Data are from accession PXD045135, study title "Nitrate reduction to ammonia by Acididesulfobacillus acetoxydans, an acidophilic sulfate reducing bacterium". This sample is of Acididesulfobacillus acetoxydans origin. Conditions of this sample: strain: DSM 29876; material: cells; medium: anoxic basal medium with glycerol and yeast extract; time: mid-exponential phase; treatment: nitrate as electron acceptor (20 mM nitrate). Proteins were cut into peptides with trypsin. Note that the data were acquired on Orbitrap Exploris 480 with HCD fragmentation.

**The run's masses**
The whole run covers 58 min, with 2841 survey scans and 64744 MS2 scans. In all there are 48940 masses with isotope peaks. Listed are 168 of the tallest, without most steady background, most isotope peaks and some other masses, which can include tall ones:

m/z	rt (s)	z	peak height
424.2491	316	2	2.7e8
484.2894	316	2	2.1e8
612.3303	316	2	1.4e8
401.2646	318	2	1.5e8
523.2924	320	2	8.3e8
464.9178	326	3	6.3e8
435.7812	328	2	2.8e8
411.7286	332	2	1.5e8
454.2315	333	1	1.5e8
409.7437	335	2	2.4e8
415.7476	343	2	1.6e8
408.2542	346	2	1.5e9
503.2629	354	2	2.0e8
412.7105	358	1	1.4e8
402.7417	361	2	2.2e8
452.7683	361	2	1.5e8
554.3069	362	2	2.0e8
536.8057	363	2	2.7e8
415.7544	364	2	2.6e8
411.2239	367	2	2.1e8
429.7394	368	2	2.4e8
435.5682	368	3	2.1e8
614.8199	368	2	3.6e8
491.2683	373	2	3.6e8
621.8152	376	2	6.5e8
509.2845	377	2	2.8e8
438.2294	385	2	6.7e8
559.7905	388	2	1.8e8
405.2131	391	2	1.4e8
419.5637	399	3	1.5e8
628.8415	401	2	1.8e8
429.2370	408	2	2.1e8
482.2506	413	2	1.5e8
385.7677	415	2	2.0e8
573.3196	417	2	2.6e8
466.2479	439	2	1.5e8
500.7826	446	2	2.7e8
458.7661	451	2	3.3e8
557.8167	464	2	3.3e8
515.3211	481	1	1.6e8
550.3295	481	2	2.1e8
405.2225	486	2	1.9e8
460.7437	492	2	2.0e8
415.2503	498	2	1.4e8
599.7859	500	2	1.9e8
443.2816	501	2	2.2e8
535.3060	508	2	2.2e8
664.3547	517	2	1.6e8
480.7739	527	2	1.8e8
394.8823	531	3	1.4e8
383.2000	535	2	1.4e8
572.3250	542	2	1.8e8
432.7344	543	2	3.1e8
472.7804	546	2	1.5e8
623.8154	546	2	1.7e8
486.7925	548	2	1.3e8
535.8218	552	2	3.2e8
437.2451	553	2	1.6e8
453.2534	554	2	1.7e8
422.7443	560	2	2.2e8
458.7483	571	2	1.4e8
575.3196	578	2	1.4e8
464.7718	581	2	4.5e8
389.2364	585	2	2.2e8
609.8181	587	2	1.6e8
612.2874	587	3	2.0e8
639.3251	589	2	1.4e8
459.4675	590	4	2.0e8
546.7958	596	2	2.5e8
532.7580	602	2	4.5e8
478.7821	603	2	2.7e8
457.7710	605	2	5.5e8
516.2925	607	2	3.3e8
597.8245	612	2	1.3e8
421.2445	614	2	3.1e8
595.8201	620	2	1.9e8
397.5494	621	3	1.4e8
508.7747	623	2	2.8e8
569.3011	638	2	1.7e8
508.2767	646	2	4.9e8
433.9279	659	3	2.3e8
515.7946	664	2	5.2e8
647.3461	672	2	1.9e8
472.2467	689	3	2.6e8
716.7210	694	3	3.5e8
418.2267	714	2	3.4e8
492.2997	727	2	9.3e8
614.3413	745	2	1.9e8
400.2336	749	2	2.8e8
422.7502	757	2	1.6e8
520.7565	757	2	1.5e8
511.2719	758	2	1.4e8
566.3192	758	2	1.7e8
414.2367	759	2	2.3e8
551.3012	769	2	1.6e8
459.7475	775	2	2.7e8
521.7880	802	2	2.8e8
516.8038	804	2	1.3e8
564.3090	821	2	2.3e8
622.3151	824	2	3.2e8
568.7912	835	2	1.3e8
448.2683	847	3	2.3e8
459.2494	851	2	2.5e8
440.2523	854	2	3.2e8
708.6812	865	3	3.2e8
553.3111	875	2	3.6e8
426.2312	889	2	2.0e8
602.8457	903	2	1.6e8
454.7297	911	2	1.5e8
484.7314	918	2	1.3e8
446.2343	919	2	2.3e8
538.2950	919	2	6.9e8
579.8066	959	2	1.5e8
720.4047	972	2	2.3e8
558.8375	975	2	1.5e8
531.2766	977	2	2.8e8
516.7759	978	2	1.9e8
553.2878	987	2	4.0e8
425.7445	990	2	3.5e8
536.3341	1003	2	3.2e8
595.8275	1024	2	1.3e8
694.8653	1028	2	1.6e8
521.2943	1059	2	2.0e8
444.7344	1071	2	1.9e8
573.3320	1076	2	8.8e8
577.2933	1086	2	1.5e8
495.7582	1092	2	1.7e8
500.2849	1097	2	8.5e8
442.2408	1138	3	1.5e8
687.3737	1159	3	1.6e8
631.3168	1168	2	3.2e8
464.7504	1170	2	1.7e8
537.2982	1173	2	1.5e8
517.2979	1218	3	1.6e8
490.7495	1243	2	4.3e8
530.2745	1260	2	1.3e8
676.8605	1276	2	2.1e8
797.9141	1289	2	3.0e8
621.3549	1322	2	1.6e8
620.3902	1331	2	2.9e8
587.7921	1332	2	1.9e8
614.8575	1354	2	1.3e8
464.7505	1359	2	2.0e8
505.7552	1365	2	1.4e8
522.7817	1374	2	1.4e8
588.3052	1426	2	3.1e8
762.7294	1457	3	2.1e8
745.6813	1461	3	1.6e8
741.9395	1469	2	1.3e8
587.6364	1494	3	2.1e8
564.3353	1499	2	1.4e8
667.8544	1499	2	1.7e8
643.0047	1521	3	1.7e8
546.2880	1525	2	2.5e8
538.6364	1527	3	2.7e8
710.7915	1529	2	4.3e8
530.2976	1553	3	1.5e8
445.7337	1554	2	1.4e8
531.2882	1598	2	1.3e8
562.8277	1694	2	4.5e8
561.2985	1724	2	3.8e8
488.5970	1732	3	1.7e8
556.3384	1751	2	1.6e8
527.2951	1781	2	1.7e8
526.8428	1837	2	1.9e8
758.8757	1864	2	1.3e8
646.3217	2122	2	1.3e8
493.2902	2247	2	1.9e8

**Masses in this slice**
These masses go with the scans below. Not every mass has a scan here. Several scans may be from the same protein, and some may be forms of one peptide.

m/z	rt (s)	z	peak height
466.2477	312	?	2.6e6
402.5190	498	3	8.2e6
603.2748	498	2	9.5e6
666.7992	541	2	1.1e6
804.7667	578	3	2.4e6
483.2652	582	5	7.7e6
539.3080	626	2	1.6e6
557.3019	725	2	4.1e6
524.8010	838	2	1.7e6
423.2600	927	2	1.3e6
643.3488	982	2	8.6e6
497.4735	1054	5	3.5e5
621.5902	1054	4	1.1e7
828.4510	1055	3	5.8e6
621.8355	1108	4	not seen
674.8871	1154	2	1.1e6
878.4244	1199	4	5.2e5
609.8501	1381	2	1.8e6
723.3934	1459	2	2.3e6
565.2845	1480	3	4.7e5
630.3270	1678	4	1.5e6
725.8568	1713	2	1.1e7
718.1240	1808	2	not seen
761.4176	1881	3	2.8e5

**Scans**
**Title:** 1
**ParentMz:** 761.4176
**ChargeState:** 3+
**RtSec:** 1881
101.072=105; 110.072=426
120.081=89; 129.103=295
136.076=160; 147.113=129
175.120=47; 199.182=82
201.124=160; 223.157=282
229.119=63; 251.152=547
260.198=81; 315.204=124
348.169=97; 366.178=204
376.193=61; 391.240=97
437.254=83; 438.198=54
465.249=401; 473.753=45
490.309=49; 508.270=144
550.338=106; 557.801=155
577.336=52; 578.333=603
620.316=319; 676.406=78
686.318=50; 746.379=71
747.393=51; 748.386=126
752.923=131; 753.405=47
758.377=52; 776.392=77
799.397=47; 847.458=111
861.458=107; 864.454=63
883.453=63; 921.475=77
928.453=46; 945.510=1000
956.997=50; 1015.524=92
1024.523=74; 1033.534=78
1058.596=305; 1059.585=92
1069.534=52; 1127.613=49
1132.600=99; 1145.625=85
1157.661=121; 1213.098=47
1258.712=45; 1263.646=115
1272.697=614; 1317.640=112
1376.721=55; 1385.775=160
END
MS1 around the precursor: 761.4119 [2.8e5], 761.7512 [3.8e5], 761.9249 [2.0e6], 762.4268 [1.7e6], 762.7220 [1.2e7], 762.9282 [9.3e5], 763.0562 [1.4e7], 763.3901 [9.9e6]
Best match: LISYKEIPGGSIYIQPFSNR
Chance of being right: 0.90
Annotated peaks: b_17-17^2 (945.510); y_5 (620.316); b_10 (1058.596); y_6-17^2 (366.178); immonium Y (136.076); y_6 (748.386); y_11-18 (1263.646); y_7 (861.458); immonium Q (101.072); immonium F (120.081); b_11 (1145.625); a_2 (199.182); y_8 (1024.523); y_3 (376.193); b_11-18 (1127.613); y_1 (175.120); b_12 (1258.712)
Likely interfering peptide: HLDVLPGDVSVMLK, 2+, precursor 761.92. Ions: y_1 (147.113); b_2 (251.152); y_2 (260.198); y_3 (391.240); b_4 (465.249); y_4 (490.309); y_5 (577.336); b_5 (578.333); y_6 (676.406); b_10 (1033.534); b_11 (1132.600); y_11 (1157.661); y_12 (1272.697); b_13 (1376.721); y_13 (1385.775)

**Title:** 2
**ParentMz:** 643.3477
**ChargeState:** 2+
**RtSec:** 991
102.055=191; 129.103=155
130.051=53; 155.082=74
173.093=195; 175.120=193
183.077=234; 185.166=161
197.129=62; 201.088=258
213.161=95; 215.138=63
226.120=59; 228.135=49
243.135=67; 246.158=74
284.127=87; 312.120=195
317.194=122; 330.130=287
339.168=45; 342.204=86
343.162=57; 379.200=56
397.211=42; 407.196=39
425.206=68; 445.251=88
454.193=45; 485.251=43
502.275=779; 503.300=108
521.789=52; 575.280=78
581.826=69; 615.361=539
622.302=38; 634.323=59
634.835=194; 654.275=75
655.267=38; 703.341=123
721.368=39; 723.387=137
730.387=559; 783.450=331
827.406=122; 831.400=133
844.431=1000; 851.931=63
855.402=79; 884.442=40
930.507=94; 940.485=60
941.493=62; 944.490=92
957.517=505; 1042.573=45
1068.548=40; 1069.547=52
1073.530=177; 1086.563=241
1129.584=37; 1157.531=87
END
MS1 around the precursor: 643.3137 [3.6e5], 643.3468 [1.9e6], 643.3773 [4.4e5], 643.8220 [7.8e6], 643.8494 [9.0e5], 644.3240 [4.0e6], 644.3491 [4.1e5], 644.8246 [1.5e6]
Best match: LVELQQAEAER
Chance of being right: 0.99
Annotated peaks: p-17^2 (634.835); y_1 (175.120); immonium E (102.055); y_9 (1073.530); a_2 (185.166); y_7 (831.400); y_6 (703.341); b_2 (213.161); y_8 (944.490); b_3 (342.204); y_5 (575.280); y_7-18^2 (407.196)
Likely interfering peptide: EAELNDLGQAAR, 2+, precursor 643.82. Ions: b_2 (201.088); y_2 (246.158); y_3 (317.194); b_3 (330.130); y_4 (445.251); y_5 (502.275); y_6 (615.361); y_7 (730.387); y_8 (844.431); y_9 (957.517); y_10 (1086.563)

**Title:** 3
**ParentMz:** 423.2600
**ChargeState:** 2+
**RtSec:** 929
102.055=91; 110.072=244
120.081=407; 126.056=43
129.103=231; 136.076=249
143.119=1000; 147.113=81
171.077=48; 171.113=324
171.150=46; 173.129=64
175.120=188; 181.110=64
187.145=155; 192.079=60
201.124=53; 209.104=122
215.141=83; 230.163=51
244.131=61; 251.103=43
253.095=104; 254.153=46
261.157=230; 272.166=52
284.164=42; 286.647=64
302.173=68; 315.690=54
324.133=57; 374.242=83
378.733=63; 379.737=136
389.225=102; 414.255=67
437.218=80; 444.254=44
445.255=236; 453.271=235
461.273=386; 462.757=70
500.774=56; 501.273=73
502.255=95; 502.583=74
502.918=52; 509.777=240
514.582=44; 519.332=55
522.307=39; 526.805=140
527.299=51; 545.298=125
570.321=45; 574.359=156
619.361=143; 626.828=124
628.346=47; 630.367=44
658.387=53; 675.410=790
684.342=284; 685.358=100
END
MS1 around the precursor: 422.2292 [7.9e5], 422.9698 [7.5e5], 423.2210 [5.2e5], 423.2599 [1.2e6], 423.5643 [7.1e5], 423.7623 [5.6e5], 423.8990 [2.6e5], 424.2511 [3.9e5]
Best match: AVTLSLNK
Chance of being right: 0.99
Annotated peaks: a_2 (143.119); y_6 (675.410); y_4 (461.273); b_2 (171.113); y_1-18 (129.103); y_2 (261.157); y_5 (574.359); y_3 (374.242); y_1 (147.113); int TLS (302.173); p-18^2 (414.255); y_7-18^2 (378.733); y_2-17 (244.131); b_3-18 (254.153); int TLS-18 (284.164)

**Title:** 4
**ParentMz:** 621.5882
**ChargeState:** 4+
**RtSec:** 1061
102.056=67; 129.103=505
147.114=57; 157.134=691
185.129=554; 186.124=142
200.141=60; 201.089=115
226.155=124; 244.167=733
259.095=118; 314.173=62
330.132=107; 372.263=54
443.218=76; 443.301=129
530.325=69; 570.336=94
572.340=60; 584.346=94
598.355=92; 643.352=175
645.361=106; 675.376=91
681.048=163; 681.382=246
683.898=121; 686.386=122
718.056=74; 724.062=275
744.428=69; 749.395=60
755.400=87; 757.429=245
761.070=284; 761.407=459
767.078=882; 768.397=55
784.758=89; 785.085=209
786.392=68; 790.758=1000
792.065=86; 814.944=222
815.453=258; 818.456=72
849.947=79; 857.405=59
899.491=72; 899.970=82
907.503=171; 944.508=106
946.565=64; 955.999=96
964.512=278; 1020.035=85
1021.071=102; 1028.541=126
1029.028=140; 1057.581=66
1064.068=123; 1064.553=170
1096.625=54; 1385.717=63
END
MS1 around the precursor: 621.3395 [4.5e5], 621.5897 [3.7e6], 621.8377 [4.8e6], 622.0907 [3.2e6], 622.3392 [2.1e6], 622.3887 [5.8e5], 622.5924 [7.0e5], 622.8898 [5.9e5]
Best match: LAEELNGKDFGGRPLTVNEAKPK
Chance of being right: 0.99
Annotated peaks: y_22^3 (790.758); y_21^3 (767.078); y_2 (244.167); a_2 (157.134); b_2 (185.129); y_1-18 (129.103); y_20^3 (724.062); y_19^3 13C (681.382); y_14^2 (757.429); y_15^2 (814.944); y_18^3 (643.352); y_17^2 (907.503); y_19^3 (681.048); y_4 (443.301); y_2-18 (226.155); y_6 (686.386); y_13^2 (683.898); int EE (259.095); int AE (201.089); int AEE (330.132); y_19^2 (1021.071); y_13-17^2 (675.376); b_16^2 (849.947); b_4 (443.218); b_17^2 (899.491); immonium E (102.056); b_3 (314.173); y_5 (572.340); int AK (200.141); y_1 (147.114); y_3 (372.263)
Likely interfering peptide: GKIEAVGGKVEVG, 2+, precursor 621.86. Ions: b_2 (186.124); b_6 (598.355); y_7 (645.361); y_8 (744.428); y_10 (944.508)

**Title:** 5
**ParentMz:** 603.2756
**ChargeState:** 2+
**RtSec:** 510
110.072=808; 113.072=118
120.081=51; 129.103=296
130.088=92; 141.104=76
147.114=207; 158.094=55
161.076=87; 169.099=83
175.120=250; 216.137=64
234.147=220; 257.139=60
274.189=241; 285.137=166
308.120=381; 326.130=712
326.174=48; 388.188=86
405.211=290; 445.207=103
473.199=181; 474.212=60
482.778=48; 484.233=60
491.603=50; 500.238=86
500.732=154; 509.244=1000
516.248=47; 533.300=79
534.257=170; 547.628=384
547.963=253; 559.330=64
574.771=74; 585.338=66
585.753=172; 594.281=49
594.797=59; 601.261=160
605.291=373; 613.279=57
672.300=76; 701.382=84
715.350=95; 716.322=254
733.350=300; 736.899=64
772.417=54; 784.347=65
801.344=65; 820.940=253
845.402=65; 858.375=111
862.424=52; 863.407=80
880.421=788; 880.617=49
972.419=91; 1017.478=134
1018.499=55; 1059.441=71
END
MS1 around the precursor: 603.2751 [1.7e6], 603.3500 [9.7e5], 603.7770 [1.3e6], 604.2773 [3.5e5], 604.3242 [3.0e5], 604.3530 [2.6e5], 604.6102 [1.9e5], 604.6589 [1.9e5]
Best match: GMHFQAEGNSK
Chance of being right: 0.99
Annotated peaks: y_9^2 (509.244); immonium H (110.072); y_8 (880.421); b_3 (326.130); b_3-18 (308.120); y_6 (605.291); y_7 (733.350); y_1-18 (129.103); y_4 (405.211); y_7-17 (716.322); y_2 (234.147); y_1 (147.114); b_4 (473.199); y_5 (534.257); int HF (285.137); b_5 (601.261); y_9-17^2 (500.732); y_9 (1017.478); b_8 (858.375); a_4 (445.207); y_7-18 (715.350); y_1-17 (130.088); b_9 (972.419); a_2 (161.076); y_9-18^2 (500.238); y_4-17 (388.188); y_8-17 (863.407); b_6 (672.300); y_10^2 (574.771); b_10 (1059.441); b_7 (801.344); y_2-18 (216.137); int HFQA (484.233); int HF-28 (257.139); y_8-18 (862.424); immonium F (120.081); y_5-18 (516.248)

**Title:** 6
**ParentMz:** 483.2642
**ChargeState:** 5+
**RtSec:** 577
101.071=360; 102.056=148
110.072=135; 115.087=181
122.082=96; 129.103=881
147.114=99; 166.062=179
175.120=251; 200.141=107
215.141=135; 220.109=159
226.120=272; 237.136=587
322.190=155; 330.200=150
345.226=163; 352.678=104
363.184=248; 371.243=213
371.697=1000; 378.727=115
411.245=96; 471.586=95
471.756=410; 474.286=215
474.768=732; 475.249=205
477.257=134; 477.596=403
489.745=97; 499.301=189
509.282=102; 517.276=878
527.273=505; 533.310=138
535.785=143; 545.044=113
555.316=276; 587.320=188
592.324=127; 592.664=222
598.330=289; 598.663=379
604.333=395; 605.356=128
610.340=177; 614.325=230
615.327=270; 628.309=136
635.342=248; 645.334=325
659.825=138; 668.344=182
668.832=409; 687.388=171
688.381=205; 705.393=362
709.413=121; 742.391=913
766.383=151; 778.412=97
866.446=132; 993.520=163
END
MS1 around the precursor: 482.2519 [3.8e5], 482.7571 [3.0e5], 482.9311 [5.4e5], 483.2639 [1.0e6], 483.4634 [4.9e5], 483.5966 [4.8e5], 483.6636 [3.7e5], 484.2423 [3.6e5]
Best match: VHPGTQEVRPQIQAEKDQPVR
Chance of being right: 0.99
Annotated peaks: b_2 (237.136); y_9-17^2 (527.273); y_8^2 (471.756); y_15^3 13C (598.663); immonium Q (101.071); y_15^3 (598.330); y_14^3 (555.316); b_11^2 (615.327); y_1 (175.120); y_5 (614.325); y_3 (371.243); y_4 (499.301); immonium E (102.056); y_9^2 (535.785); immonium H (110.072); y_10^2 (592.324)
Likely interfering peptide: KYLQATPQGDVAR, 3+, precursor 482.93. Ions: y_3 (345.226); y_5 (517.276); b_4 (533.310); y_6 (645.334); b_6 (705.393); y_7 (742.391)

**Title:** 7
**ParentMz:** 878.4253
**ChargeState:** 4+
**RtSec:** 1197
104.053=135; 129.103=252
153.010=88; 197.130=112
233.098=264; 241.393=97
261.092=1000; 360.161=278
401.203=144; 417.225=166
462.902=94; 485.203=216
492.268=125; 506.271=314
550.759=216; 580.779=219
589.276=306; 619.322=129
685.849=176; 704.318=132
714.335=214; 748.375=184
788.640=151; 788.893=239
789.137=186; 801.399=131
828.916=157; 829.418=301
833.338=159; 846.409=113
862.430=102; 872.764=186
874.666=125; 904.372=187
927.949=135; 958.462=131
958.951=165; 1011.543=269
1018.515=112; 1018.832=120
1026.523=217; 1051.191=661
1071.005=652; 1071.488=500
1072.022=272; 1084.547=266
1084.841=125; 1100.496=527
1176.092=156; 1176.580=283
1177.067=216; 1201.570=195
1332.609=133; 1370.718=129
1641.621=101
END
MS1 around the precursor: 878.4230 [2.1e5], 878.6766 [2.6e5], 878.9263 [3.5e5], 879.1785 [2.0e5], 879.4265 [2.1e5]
Best match: MEVPPEKHPDPLPQGSDPVKMTPVAEDGDGAGGR
Chance of being right: 0.90
Annotated peaks: b_2 (261.092); y_31^3 (1051.191); y_22^2 (1071.005); y_12 (1100.496); y_7 (589.276); y_17^2 13C (829.418); b_3 (360.161); a_2 (233.098); y_31^4 13C (788.893); b_10^2 (580.779); y_12^2 (550.759); int PQGSD (485.203); y_22^3 (714.335); y_13 (1201.570); y_10 (904.372); y_31^4 13C2 (789.137); b_12^2 (685.849); y_5 (417.225); y_9 (833.338); y_17^2 (828.916); y_24^2 (1176.092); y_31^4 (788.640); immonium M (104.053); b_17^2 (927.949); y_14 (1332.609); y_20^2 (958.462); b_12 (1370.718); y_30^3 (1018.832); int VP (197.130)

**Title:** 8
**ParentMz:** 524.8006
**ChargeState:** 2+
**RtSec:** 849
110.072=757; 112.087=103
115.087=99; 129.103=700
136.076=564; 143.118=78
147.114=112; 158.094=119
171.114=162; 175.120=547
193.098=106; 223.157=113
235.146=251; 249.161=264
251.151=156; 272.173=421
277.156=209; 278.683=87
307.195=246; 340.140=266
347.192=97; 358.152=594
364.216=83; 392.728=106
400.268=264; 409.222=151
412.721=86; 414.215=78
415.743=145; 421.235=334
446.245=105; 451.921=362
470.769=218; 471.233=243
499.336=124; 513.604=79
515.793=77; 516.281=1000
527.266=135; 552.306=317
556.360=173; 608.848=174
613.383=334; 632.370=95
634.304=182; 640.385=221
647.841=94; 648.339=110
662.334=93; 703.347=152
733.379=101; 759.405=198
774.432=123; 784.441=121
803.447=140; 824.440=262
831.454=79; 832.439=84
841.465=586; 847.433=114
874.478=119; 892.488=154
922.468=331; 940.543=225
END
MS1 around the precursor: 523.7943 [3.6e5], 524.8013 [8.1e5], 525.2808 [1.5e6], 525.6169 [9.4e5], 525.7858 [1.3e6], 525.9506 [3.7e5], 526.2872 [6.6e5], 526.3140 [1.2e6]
Best match: RLQLEYAR
Chance of being right: 0.90
Annotated peaks: p-17^2 (516.281); immonium Y (136.076); y_1 (175.120); b_5 (640.385); y_7 (892.488); y_3 (409.222); b_6 (803.447); b_7 (874.478); y_1-17 (158.094); immonium R-17 (112.087); p-18^2 (515.793)
Likely interfering peptide: GYHLYVGGNGGVKPR, 3+, precursor 525.28. Ions: y_2 (272.173); b_3 (358.152); y_3 (400.268); y_4 (499.336); y_5 (556.360); y_6 (613.383); b_5 (634.304); y_9 (841.465); y_10 (940.543)

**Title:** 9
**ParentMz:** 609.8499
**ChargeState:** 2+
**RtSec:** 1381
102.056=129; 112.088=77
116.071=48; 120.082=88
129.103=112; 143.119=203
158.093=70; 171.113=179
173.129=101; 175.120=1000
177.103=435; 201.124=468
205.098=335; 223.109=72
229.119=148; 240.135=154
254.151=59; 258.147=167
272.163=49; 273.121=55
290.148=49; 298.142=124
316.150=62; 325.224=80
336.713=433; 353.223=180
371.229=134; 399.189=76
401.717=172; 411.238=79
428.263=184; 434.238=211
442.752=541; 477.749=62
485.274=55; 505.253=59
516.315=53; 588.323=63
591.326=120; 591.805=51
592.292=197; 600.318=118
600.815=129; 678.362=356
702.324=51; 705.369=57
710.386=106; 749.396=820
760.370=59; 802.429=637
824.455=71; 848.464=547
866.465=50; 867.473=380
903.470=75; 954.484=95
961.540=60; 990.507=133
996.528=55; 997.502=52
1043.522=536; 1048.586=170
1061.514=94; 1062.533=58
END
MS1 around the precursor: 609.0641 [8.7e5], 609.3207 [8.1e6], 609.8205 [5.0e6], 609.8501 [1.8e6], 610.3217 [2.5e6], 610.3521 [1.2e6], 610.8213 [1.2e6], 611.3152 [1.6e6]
Best match: AVSLVASYPGVR
Chance of being right: 0.99
Annotated peaks: y_1 (175.120); y_7 (749.396); y_8 (848.464); y_6 (678.362); a_2 (143.119); y_4 (428.263); b_4-18 (353.223); b_2 (171.113); y_10 (1048.586); b_3 (258.147); b_3-18 (240.135); b_4 (371.229); y_5 (591.326); y_4-17 (411.238); immonium R-17 (112.088); y_1-17 (158.093); y_9 (961.540); int PGV (254.151)
Likely interfering peptide: DLSTPLSAQMR, 2+, precursor 609.82. Ions: b_2 (229.119); b_3 (316.150); y_4 (505.253); y_5 (592.292); y_6 (705.369); y_7 (802.429); y_8 (903.470); y_9 (990.507)

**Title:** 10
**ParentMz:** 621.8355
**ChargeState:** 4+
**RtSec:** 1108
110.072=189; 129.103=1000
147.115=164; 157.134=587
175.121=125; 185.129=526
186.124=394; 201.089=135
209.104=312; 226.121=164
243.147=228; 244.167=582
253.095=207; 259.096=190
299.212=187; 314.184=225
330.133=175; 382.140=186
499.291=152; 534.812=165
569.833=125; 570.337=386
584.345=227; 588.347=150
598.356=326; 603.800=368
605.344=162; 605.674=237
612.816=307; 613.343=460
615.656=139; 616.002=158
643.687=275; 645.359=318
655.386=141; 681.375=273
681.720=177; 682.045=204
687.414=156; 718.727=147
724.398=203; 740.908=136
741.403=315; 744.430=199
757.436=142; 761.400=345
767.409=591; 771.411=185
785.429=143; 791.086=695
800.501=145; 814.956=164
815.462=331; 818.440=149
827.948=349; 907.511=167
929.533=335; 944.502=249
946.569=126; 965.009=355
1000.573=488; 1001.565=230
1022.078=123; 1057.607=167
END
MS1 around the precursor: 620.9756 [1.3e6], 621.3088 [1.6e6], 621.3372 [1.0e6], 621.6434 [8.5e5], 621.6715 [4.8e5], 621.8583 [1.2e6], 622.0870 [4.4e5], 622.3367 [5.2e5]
Compared with scan 4, this peptide measures about 0.99 Da heavier. Recurring here: scan 4's b_2, y_1, y_2, y_14^2, y_15^2 and y_17^2. Moved by the same mass, divided by the ion's charge: scan 4's y_18^3 to 643.687, y_19^3 to 681.375, y_20^3 to 724.398, y_21^3 to 767.409, y_22^3 to 791.086.
Best match: LAEELN(deam)GKDFGGRPLTVNEAKPK
Chance of being right: 0.98
Annotated peaks: y_1-18 (129.103); y_22^3 (791.086); y_21^3 (767.409); a_2 (157.134); y_2 (244.167); b_2 (185.129); y_18^2 (965.009); y_18^3 (643.687); y_19^3 (681.375); y_17^3 13C (605.674); y_20^3 (724.398); int AEE (330.133); y_17^2 (907.511); y_1 (147.115); y_15^2 (814.956); y_17^3 (605.344); y_14^2 (757.436); y_12^2 (655.386)

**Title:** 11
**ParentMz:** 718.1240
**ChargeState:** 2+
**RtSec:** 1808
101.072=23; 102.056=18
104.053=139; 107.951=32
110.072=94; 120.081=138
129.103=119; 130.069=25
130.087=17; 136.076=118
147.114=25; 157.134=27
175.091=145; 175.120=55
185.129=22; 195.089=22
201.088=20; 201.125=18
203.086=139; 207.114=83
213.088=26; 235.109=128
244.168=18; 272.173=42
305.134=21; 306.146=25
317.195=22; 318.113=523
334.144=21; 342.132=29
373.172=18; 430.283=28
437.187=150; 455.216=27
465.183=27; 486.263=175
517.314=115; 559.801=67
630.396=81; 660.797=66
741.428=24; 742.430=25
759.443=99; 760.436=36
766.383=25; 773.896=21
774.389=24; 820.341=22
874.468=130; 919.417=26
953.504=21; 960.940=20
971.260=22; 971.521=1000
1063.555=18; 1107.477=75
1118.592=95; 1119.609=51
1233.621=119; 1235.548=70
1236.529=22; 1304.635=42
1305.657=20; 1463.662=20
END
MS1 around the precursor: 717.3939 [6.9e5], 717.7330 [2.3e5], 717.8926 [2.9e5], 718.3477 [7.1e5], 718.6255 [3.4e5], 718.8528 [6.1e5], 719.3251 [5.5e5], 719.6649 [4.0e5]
Best match: none found
Some peaks fit a peptide that may have been co-isolated: MADFPDEISLAAR, 2+, precursor 718.35. Ions: y_1 (175.120); b_2 (203.086); y_3 (317.195); b_3 (318.113); b_4 (465.183); y_6 (630.396); y_8 (874.468); y_9 (971.521)

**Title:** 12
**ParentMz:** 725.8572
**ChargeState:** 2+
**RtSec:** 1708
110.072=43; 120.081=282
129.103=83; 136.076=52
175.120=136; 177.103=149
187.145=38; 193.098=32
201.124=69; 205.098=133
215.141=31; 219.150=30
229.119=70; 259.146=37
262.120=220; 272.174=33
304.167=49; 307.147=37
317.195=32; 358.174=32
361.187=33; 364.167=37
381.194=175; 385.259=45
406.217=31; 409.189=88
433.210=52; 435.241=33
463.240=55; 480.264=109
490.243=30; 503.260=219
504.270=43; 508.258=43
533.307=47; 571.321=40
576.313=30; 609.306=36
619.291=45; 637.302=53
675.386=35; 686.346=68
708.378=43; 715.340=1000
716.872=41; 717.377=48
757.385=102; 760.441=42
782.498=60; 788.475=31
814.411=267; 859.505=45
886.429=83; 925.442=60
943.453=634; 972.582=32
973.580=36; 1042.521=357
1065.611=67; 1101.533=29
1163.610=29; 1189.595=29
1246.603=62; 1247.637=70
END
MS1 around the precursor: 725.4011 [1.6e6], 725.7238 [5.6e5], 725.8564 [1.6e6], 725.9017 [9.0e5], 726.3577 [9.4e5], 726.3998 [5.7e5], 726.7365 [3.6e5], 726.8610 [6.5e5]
Best match: GFGFVEVPDGEAAR
Chance of being right: 0.99
Annotated peaks: y_7 (715.340); y_9 (943.453); y_10 (1042.521); immonium F (120.081); y_8 (814.411); b_3 (262.120); y_5 (503.260); a_4 (381.194); a_2 (177.103); y_1 (175.120); b_2 (205.098); a_5 (480.264); b_4 (409.189); int VE (229.119); int VE-28 (201.124); y_12 (1246.603); y_9-18 (925.442); b_6 (637.302); int GFVE (433.210); int GFV (304.167); b_6-18 (619.291); b_5 (508.258); a_6 (609.306); y_7^2 (358.174); y_3 (317.195); b_5-18 (490.243); y_11 (1189.595)

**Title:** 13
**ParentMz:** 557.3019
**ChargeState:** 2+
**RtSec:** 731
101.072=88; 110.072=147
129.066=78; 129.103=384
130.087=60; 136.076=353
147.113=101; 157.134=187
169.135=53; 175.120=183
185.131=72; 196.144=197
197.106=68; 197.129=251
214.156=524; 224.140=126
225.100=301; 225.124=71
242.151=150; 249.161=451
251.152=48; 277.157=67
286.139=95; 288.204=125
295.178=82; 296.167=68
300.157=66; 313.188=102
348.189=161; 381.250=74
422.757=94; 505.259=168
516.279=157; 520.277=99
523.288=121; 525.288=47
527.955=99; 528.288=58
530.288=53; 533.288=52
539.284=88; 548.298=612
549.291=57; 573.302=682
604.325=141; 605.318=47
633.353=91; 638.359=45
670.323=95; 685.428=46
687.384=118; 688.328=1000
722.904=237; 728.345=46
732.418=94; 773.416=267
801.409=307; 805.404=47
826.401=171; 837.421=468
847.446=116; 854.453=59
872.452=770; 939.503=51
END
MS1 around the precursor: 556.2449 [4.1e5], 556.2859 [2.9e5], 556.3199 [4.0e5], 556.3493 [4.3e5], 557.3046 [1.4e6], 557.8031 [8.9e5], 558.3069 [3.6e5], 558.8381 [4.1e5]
Best match: QIAIDGPAGSGK
Chance of being right: 0.99
Annotated peaks: y_8 (688.328); y_10 (872.452); y_7 (573.302); p-18^2 (548.298); a_2 (214.156); y_1-18 (129.103); y_9 (801.409); int IA-28 (157.134); y_4 (348.189); y_6 (516.279); b_2 (242.151); b_2-18 (224.140); b_5-18 (523.288); b_3 (313.188); y_1 (147.113); int IDG (286.139); y_8-18 (670.323); a_1 (101.072); b_3-18 (295.178); int AG (129.066); int IA (185.131); b_2-17 (225.124); int AID (300.157); y_1-17 (130.087)
Likely interfering peptide: SHAVDLAKDKVAMQR, 3+, precursor 556.97. Ions: y_1 (175.120); b_2 (225.100); y_4 (505.259); y_5 (604.325); y_6 (732.418); y_7 (847.446)

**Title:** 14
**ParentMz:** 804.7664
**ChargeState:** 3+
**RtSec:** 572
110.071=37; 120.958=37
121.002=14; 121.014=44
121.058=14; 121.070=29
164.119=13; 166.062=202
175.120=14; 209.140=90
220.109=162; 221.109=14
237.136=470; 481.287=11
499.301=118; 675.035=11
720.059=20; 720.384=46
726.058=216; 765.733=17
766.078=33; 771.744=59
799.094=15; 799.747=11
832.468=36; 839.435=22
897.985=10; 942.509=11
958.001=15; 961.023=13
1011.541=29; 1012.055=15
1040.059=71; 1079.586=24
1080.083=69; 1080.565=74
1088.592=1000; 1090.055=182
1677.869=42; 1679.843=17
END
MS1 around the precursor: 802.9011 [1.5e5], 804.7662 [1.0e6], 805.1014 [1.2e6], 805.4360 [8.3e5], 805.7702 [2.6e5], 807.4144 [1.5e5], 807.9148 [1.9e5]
The same neutral mass as scan 6, in a different charge state and at about the same time. The peaks in common include that scan's b_2, y_1 and y_4.
Best match: VHPGTQEVRPQIQAEKDQPVR
Chance of being right: 0.90
Annotated peaks: y_19^2 (1088.592); b_2 (237.136); y_19^3 (726.058); y_4 (499.301); a_2 (209.140); y_18^2 (1040.059); y_20^3 (771.744); immonium H (110.071); y_14^2 (832.468); y_17^2 (1011.541); y_19-18^2 (1079.586); p-17^3 (799.094); y_1 (175.120); y_16^2 (961.023); y_8 (942.509)

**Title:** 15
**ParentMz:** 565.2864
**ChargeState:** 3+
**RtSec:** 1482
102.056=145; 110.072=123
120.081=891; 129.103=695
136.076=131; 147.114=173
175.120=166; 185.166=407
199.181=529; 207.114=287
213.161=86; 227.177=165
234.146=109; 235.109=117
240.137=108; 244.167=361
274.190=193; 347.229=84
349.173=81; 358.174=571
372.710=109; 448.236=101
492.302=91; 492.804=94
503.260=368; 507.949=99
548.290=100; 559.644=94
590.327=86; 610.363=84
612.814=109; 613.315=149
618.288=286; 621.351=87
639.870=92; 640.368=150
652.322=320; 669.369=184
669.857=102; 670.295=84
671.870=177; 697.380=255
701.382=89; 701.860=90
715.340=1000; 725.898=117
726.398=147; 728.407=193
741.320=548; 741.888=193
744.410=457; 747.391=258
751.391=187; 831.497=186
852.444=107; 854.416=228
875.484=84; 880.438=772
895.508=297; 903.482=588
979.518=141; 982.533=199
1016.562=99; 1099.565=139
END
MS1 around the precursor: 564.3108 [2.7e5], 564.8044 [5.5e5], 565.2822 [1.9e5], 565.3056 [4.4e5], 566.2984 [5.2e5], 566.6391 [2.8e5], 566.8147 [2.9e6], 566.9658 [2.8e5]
Relative to scan 12, the neutral mass is about 243.14 Da heavier. Recurring here: scan 12's y_1, y_5, y_7 and y_7^2. Shifted by that mass: scan 12's b_2 to 448.236 (b_4 here), b_4 to 652.322 (b_6 here), b_5 to 751.391 (b_7 here), b_6 to 880.438 (b_8 here).
Best match: SRGFGFVEVPDGEAAR
Chance of being right: 0.99
Annotated peaks: y_7 (715.340); immonium F (120.081); b_8 (880.438); y_7^2 (358.174); y_5 (503.260); b_6 (652.322); y_6 (618.288); b_7 (751.391); y_1 (175.120); immonium E (102.056); a_8 (852.444); b_4 (448.236); y_7-18^2 (349.173)

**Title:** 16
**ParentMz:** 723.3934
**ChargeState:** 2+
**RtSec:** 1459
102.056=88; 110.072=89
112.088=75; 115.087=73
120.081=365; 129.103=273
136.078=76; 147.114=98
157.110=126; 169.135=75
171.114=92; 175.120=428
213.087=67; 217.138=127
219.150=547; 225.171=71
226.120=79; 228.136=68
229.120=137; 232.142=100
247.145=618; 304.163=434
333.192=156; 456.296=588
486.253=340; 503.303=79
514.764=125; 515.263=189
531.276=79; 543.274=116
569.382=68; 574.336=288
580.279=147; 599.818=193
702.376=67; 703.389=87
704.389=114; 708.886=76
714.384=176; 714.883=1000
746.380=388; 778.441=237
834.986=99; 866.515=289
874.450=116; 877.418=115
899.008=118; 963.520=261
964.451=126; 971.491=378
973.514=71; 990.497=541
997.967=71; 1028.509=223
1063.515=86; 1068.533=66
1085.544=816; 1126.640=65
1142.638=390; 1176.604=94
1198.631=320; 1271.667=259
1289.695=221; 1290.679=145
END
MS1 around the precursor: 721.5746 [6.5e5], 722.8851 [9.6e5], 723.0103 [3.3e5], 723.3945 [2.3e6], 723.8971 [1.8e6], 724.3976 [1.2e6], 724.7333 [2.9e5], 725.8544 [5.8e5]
Best match: RLLVSPAEFEER
Chance of being right: 0.98
Annotated peaks: p-17^2 (714.883); y_2 (304.163); y_1 (175.120); b_10 (1142.638); immonium F (120.081); b_8 (866.515); b_11 (1271.667); y_11 (1289.695); p-18^2 (714.384); y_4 (580.279); y_1-18 (157.110); y_8 (964.451); y_7 (877.418); y_10 (1176.604); immonium E (102.056); y_9 (1063.515); immonium R-17 (112.088); b_5 (569.382)

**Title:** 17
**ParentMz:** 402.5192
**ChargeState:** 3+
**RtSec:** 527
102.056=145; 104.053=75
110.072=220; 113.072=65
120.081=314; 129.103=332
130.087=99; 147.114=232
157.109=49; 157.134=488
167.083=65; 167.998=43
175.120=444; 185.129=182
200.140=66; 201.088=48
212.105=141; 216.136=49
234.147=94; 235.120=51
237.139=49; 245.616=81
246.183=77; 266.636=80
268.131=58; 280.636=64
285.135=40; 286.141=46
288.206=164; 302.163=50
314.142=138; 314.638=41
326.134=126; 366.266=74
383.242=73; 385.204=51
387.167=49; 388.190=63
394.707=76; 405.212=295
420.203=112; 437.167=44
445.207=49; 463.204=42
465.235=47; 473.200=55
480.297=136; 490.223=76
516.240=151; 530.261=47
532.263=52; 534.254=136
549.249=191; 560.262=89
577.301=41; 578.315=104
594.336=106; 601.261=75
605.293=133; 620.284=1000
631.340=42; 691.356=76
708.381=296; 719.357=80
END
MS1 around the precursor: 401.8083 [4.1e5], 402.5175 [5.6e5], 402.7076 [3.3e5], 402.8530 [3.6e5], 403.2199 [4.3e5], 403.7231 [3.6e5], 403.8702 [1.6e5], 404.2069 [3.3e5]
Same neutral mass as scan 5, in a different charge state and at about the same time. Recurring here: scan 5's b_3, b_4, b_5, y_1, y_2, y_4, y_5 and y_6.
Best match: GMHFQAEGNSK
Chance of being right: 0.99
Annotated peaks: y_1-18 (129.103); immonium F (120.081); y_4 (405.212); y_1 (147.114); immonium H (110.072); y_5-18 (516.240); immonium E (102.056); y_5 (534.254); y_6 (605.293); b_3 (326.134); y_1-17 (130.087); y_2 (234.147); b_5 (601.261); immonium M (104.053); y_4-17 (388.190); b_4 (473.200); a_4 (445.207); y_2-18 (216.136)

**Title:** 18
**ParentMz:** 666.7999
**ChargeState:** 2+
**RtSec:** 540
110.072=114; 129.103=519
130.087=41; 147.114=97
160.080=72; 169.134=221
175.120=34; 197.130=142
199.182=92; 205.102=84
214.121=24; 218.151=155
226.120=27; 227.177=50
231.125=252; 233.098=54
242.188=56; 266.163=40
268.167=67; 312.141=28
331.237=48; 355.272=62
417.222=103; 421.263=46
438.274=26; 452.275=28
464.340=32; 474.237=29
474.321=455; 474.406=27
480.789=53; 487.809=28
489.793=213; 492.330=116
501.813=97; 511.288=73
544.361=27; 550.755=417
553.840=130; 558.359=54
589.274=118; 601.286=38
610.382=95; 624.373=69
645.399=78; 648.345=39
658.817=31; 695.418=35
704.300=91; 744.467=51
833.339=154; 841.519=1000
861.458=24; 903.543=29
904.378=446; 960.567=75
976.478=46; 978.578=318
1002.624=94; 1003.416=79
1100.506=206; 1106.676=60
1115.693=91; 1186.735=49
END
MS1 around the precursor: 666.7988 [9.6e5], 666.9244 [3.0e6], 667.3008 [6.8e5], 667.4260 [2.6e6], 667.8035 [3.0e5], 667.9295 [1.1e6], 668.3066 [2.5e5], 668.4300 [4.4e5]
Compared with scan 7, this peptide measures about 2178.09 Da lighter. Recurring here: that scan's y_5, y_7, y_9, y_10, y_12 and y_12^2.
Best match: MTPVAEDGDGAGGR
Chance of being right: 0.99
Annotated peaks: y_10 (904.378); y_12^2 (550.755); y_12 (1100.506); y_9 (833.339); y_7 (589.274); y_5 (417.222); y_8 (704.300); a_2 (205.102); int PVA (268.167); b_2 (233.098); y_13^2 (601.286); y_1 (175.120); b_3-18 (312.141)
Likely interfering peptide: ILKHPVSQVIAK, 2+, precursor 666.93. Ions: y_1 (147.114); y_2 (218.151); b_2 (227.177); y_3 (331.237); b_3 (355.272); b_4 (492.330); y_6 (645.399); y_7 (744.467); y_8 (841.519); b_8 (903.543); y_9 (978.578); y_10 (1106.676); b_11 (1186.735)

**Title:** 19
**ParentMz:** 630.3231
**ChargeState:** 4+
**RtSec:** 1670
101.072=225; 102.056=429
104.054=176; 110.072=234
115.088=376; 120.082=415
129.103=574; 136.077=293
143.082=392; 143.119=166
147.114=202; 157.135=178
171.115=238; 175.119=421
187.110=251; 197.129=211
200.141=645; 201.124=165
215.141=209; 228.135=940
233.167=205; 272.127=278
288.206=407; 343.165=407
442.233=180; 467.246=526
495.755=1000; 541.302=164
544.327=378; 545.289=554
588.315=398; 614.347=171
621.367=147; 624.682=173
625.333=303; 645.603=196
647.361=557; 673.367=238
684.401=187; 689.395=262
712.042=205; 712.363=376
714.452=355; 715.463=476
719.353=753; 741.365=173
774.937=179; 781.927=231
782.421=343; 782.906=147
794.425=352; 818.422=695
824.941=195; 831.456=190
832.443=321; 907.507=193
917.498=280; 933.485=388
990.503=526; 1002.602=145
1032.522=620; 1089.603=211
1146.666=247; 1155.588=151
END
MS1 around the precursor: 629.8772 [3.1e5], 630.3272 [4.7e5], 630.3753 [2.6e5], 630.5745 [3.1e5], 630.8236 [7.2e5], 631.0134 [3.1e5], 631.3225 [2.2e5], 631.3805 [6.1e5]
Best match: AAEIMDKLEEEGIVGPYEGSKPR
Chance of being right: 0.90
Annotated peaks: y_9^2 (495.755); y_7-18 (818.422); y_10^2 (545.289); y_8^2 (467.246); y_9 (990.503); immonium E (102.056); y_1 (175.119); b_2 (143.082); y_8 (933.485); y_5 (544.327); a_2 (115.088); immonium Y (136.077); b_3 (272.127); y_6 (673.367); immonium M (104.054); b_7-18 (741.365)

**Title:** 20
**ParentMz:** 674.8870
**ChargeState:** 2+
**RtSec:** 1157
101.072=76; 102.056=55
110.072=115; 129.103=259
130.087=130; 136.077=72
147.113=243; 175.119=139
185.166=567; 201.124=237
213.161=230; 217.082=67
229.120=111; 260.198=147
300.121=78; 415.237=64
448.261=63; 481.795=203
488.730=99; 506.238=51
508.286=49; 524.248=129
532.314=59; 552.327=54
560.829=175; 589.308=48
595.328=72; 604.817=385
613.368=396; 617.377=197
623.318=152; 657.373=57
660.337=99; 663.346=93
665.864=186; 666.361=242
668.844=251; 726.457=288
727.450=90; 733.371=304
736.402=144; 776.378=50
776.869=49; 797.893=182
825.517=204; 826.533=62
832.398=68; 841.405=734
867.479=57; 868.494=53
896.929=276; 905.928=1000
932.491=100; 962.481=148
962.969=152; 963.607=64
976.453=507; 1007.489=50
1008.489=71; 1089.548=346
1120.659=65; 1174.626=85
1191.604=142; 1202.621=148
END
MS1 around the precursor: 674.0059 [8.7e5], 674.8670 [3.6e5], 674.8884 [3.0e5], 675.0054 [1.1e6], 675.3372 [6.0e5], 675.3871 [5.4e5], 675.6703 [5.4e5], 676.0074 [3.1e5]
Best match: DIGTHVLPQAGLK
Chance of being right: 0.99
Annotated peaks: y_6 (613.368); y_7 (726.457); y_1-18 (129.103); y_1 (147.113); a_2 (201.124); y_8 (825.517); y_9^2 (481.795); y_12^2 (617.377); y_11^2 (560.829); b_6 (623.318); y_2 (260.198); b_7 (736.402); y_1-17 (130.087); b_5 (524.248); immonium H (110.072); b_2 (229.120); immonium Q (101.072); y_11 (1120.659); y_10^2 (532.314); b_5-18 (506.238)
Likely interfering peptide: RGEVFSGQDIIK, 2+, precursor 674.87. Ions: b_5 (589.308); b_7 (733.371); b_9 (976.453); b_11 (1202.621)

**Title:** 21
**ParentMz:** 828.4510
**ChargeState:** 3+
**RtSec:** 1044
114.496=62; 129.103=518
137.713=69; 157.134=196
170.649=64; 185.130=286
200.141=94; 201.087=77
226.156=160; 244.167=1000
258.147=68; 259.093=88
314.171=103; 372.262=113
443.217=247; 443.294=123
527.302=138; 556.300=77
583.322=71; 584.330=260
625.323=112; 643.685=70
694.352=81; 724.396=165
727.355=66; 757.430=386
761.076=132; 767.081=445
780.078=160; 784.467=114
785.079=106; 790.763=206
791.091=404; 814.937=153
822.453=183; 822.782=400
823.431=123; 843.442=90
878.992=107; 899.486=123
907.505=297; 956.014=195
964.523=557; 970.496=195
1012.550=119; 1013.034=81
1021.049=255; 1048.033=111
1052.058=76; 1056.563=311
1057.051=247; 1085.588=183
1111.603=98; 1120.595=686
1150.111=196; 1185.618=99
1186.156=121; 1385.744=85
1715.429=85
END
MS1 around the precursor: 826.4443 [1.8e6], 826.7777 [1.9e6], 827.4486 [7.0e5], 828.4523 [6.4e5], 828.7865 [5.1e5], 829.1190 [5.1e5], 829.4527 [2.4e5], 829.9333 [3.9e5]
Same neutral mass as scan 4, at another charge and at about the same time. Shared peaks include scan 4's b_17^2, y_2, y_3, y_4, y_14^2, y_15^2, y_17^2 and y_19^2.
Best match: LAEELNGKDFGGRPLTVNEAKPK
Chance of being right: 0.99
Annotated peaks: y_2 (244.167); b_21^2 (1120.595); y_18^2 (964.523); y_1-18 (129.103); p-17^3 (822.782); y_14^2 (757.430); y_17^2 (907.505); b_2 (185.130); y_19^2 (1021.049); b_4 (443.217); a_2 (157.134); y_21^2 (1150.111); y_18-17^2 (956.014); b_9 (970.496); y_20^2 (1085.588); p-18^3 (822.453); y_2-18 (226.156); y_15^2 (814.937); b_17^2 (899.486); y_4 (443.294); y_19-17^2 (1012.550); y_3 (372.262); b_20-17^2 (1048.033); y_16^2 (878.992); b_3 (314.171); y_22^2 (1185.618); b_21-18^2 (1111.603); int AK (200.141); int EE (259.093); b_13^2 (694.352); b_5 (556.300); int AE (201.087); b_7 (727.355)

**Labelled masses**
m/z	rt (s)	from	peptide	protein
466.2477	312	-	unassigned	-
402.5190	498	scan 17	GMHFQAEGNSK	OsmC protein (A0A8S0Y3A5)
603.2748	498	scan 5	GMHFQAEGNSK	OsmC protein (A0A8S0Y3A5)
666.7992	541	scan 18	MTPVAEDGDGAGGR	FtsK gamma domain protein (A0A8S0X574)
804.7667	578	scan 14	VHPGTQEVRPQIQAEKDQPVR	FtsK gamma domain protein (A0A8S0X574)
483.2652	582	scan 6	VHPGTQEVRPQIQAEKDQPVR	FtsK gamma domain protein (A0A8S0X574)
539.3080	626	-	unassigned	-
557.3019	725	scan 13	QIAIDGPAGSGK	cmk
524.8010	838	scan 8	RLQLEYAR	FtsK gamma domain protein (A0A8S0X574)
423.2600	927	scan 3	AVTLSLNK	OsmC protein (A0A8S0Y3A5)
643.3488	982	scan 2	LVELQQAEAER	cmk
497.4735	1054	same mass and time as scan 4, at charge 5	LAEELNGKDFGGRPLTVNEAKPK	RNA recognition motif. (A.k.a. RRM, RBD, or RNP domain) (A0A8S0XA02)
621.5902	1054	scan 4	LAEELNGKDFGGRPLTVNEAKPK	RNA recognition motif. (A.k.a. RRM, RBD, or RNP domain) (A0A8S0XA02)
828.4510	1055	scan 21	LAEELNGKDFGGRPLTVNEAKPK	RNA recognition motif. (A.k.a. RRM, RBD, or RNP domain) (A0A8S0XA02)
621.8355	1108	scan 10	LAEELN(deam)GKDFGGRPLTVNEAKPK	RNA recognition motif. (A.k.a. RRM, RBD, or RNP domain) (A0A8S0XA02)
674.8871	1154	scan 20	DIGTHVLPQAGLK	cmk
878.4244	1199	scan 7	MEVPPEKHPDPLPQGSDPVKMTPVAEDGDGAGGR	FtsK gamma domain protein (A0A8S0X574)
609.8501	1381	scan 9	AVSLVASYPGVR	cmk
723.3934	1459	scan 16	RLLVSPAEFEER	FtsK gamma domain protein (A0A8S0X574)
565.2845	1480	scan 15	SRGFGFVEVPDGEAAR	RNA recognition motif. (A.k.a. RRM, RBD, or RNP domain) (A0A8S0XA02)
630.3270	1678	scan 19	AAEIMDKLEEEGIVGPYEGSKPR	FtsK gamma domain protein (A0A8S0X574)
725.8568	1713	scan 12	GFGFVEVPDGEAAR	RNA recognition motif. (A.k.a. RRM, RBD, or RNP domain) (A0A8S0XA02)
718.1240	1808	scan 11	unassigned	-
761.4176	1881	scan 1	LISYKEIPGGSIYIQPFSNR	DUF3786 domain-containing protein (A0A8S0XCK6)

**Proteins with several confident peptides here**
- Scans 2, 9, 13 and 20: 4 peptides of Cytidylate kinase (cmk, A0A8S0WPN0). These scans cover residues 14-25, 103-114, 117-127 and 136-148 of its 229 residues.
- Scans 3, 5 and 17: 2 peptides of OsmC protein (DEACI_2535, A0A8S0Y3A5). These scans cover residues 10-20 and 108-115 of its 138 residues.
- Scans 4, 10, 12, 15 and 21: 3 peptides of RNA recognition motif. (A.k.a. RRM, RBD, or RNP domain) (DEACI_0018, A0A8S0XA02). These scans cover residues 98-136 of its 138 residues.
- Scans 6, 7, 8, 14, 16, 18 and 19: 6 peptides of FtsK gamma domain protein (DEACI_2087, A0A8S0X574). These scans cover residues 287-307, 336-369 and 434-476 of its 481 residues.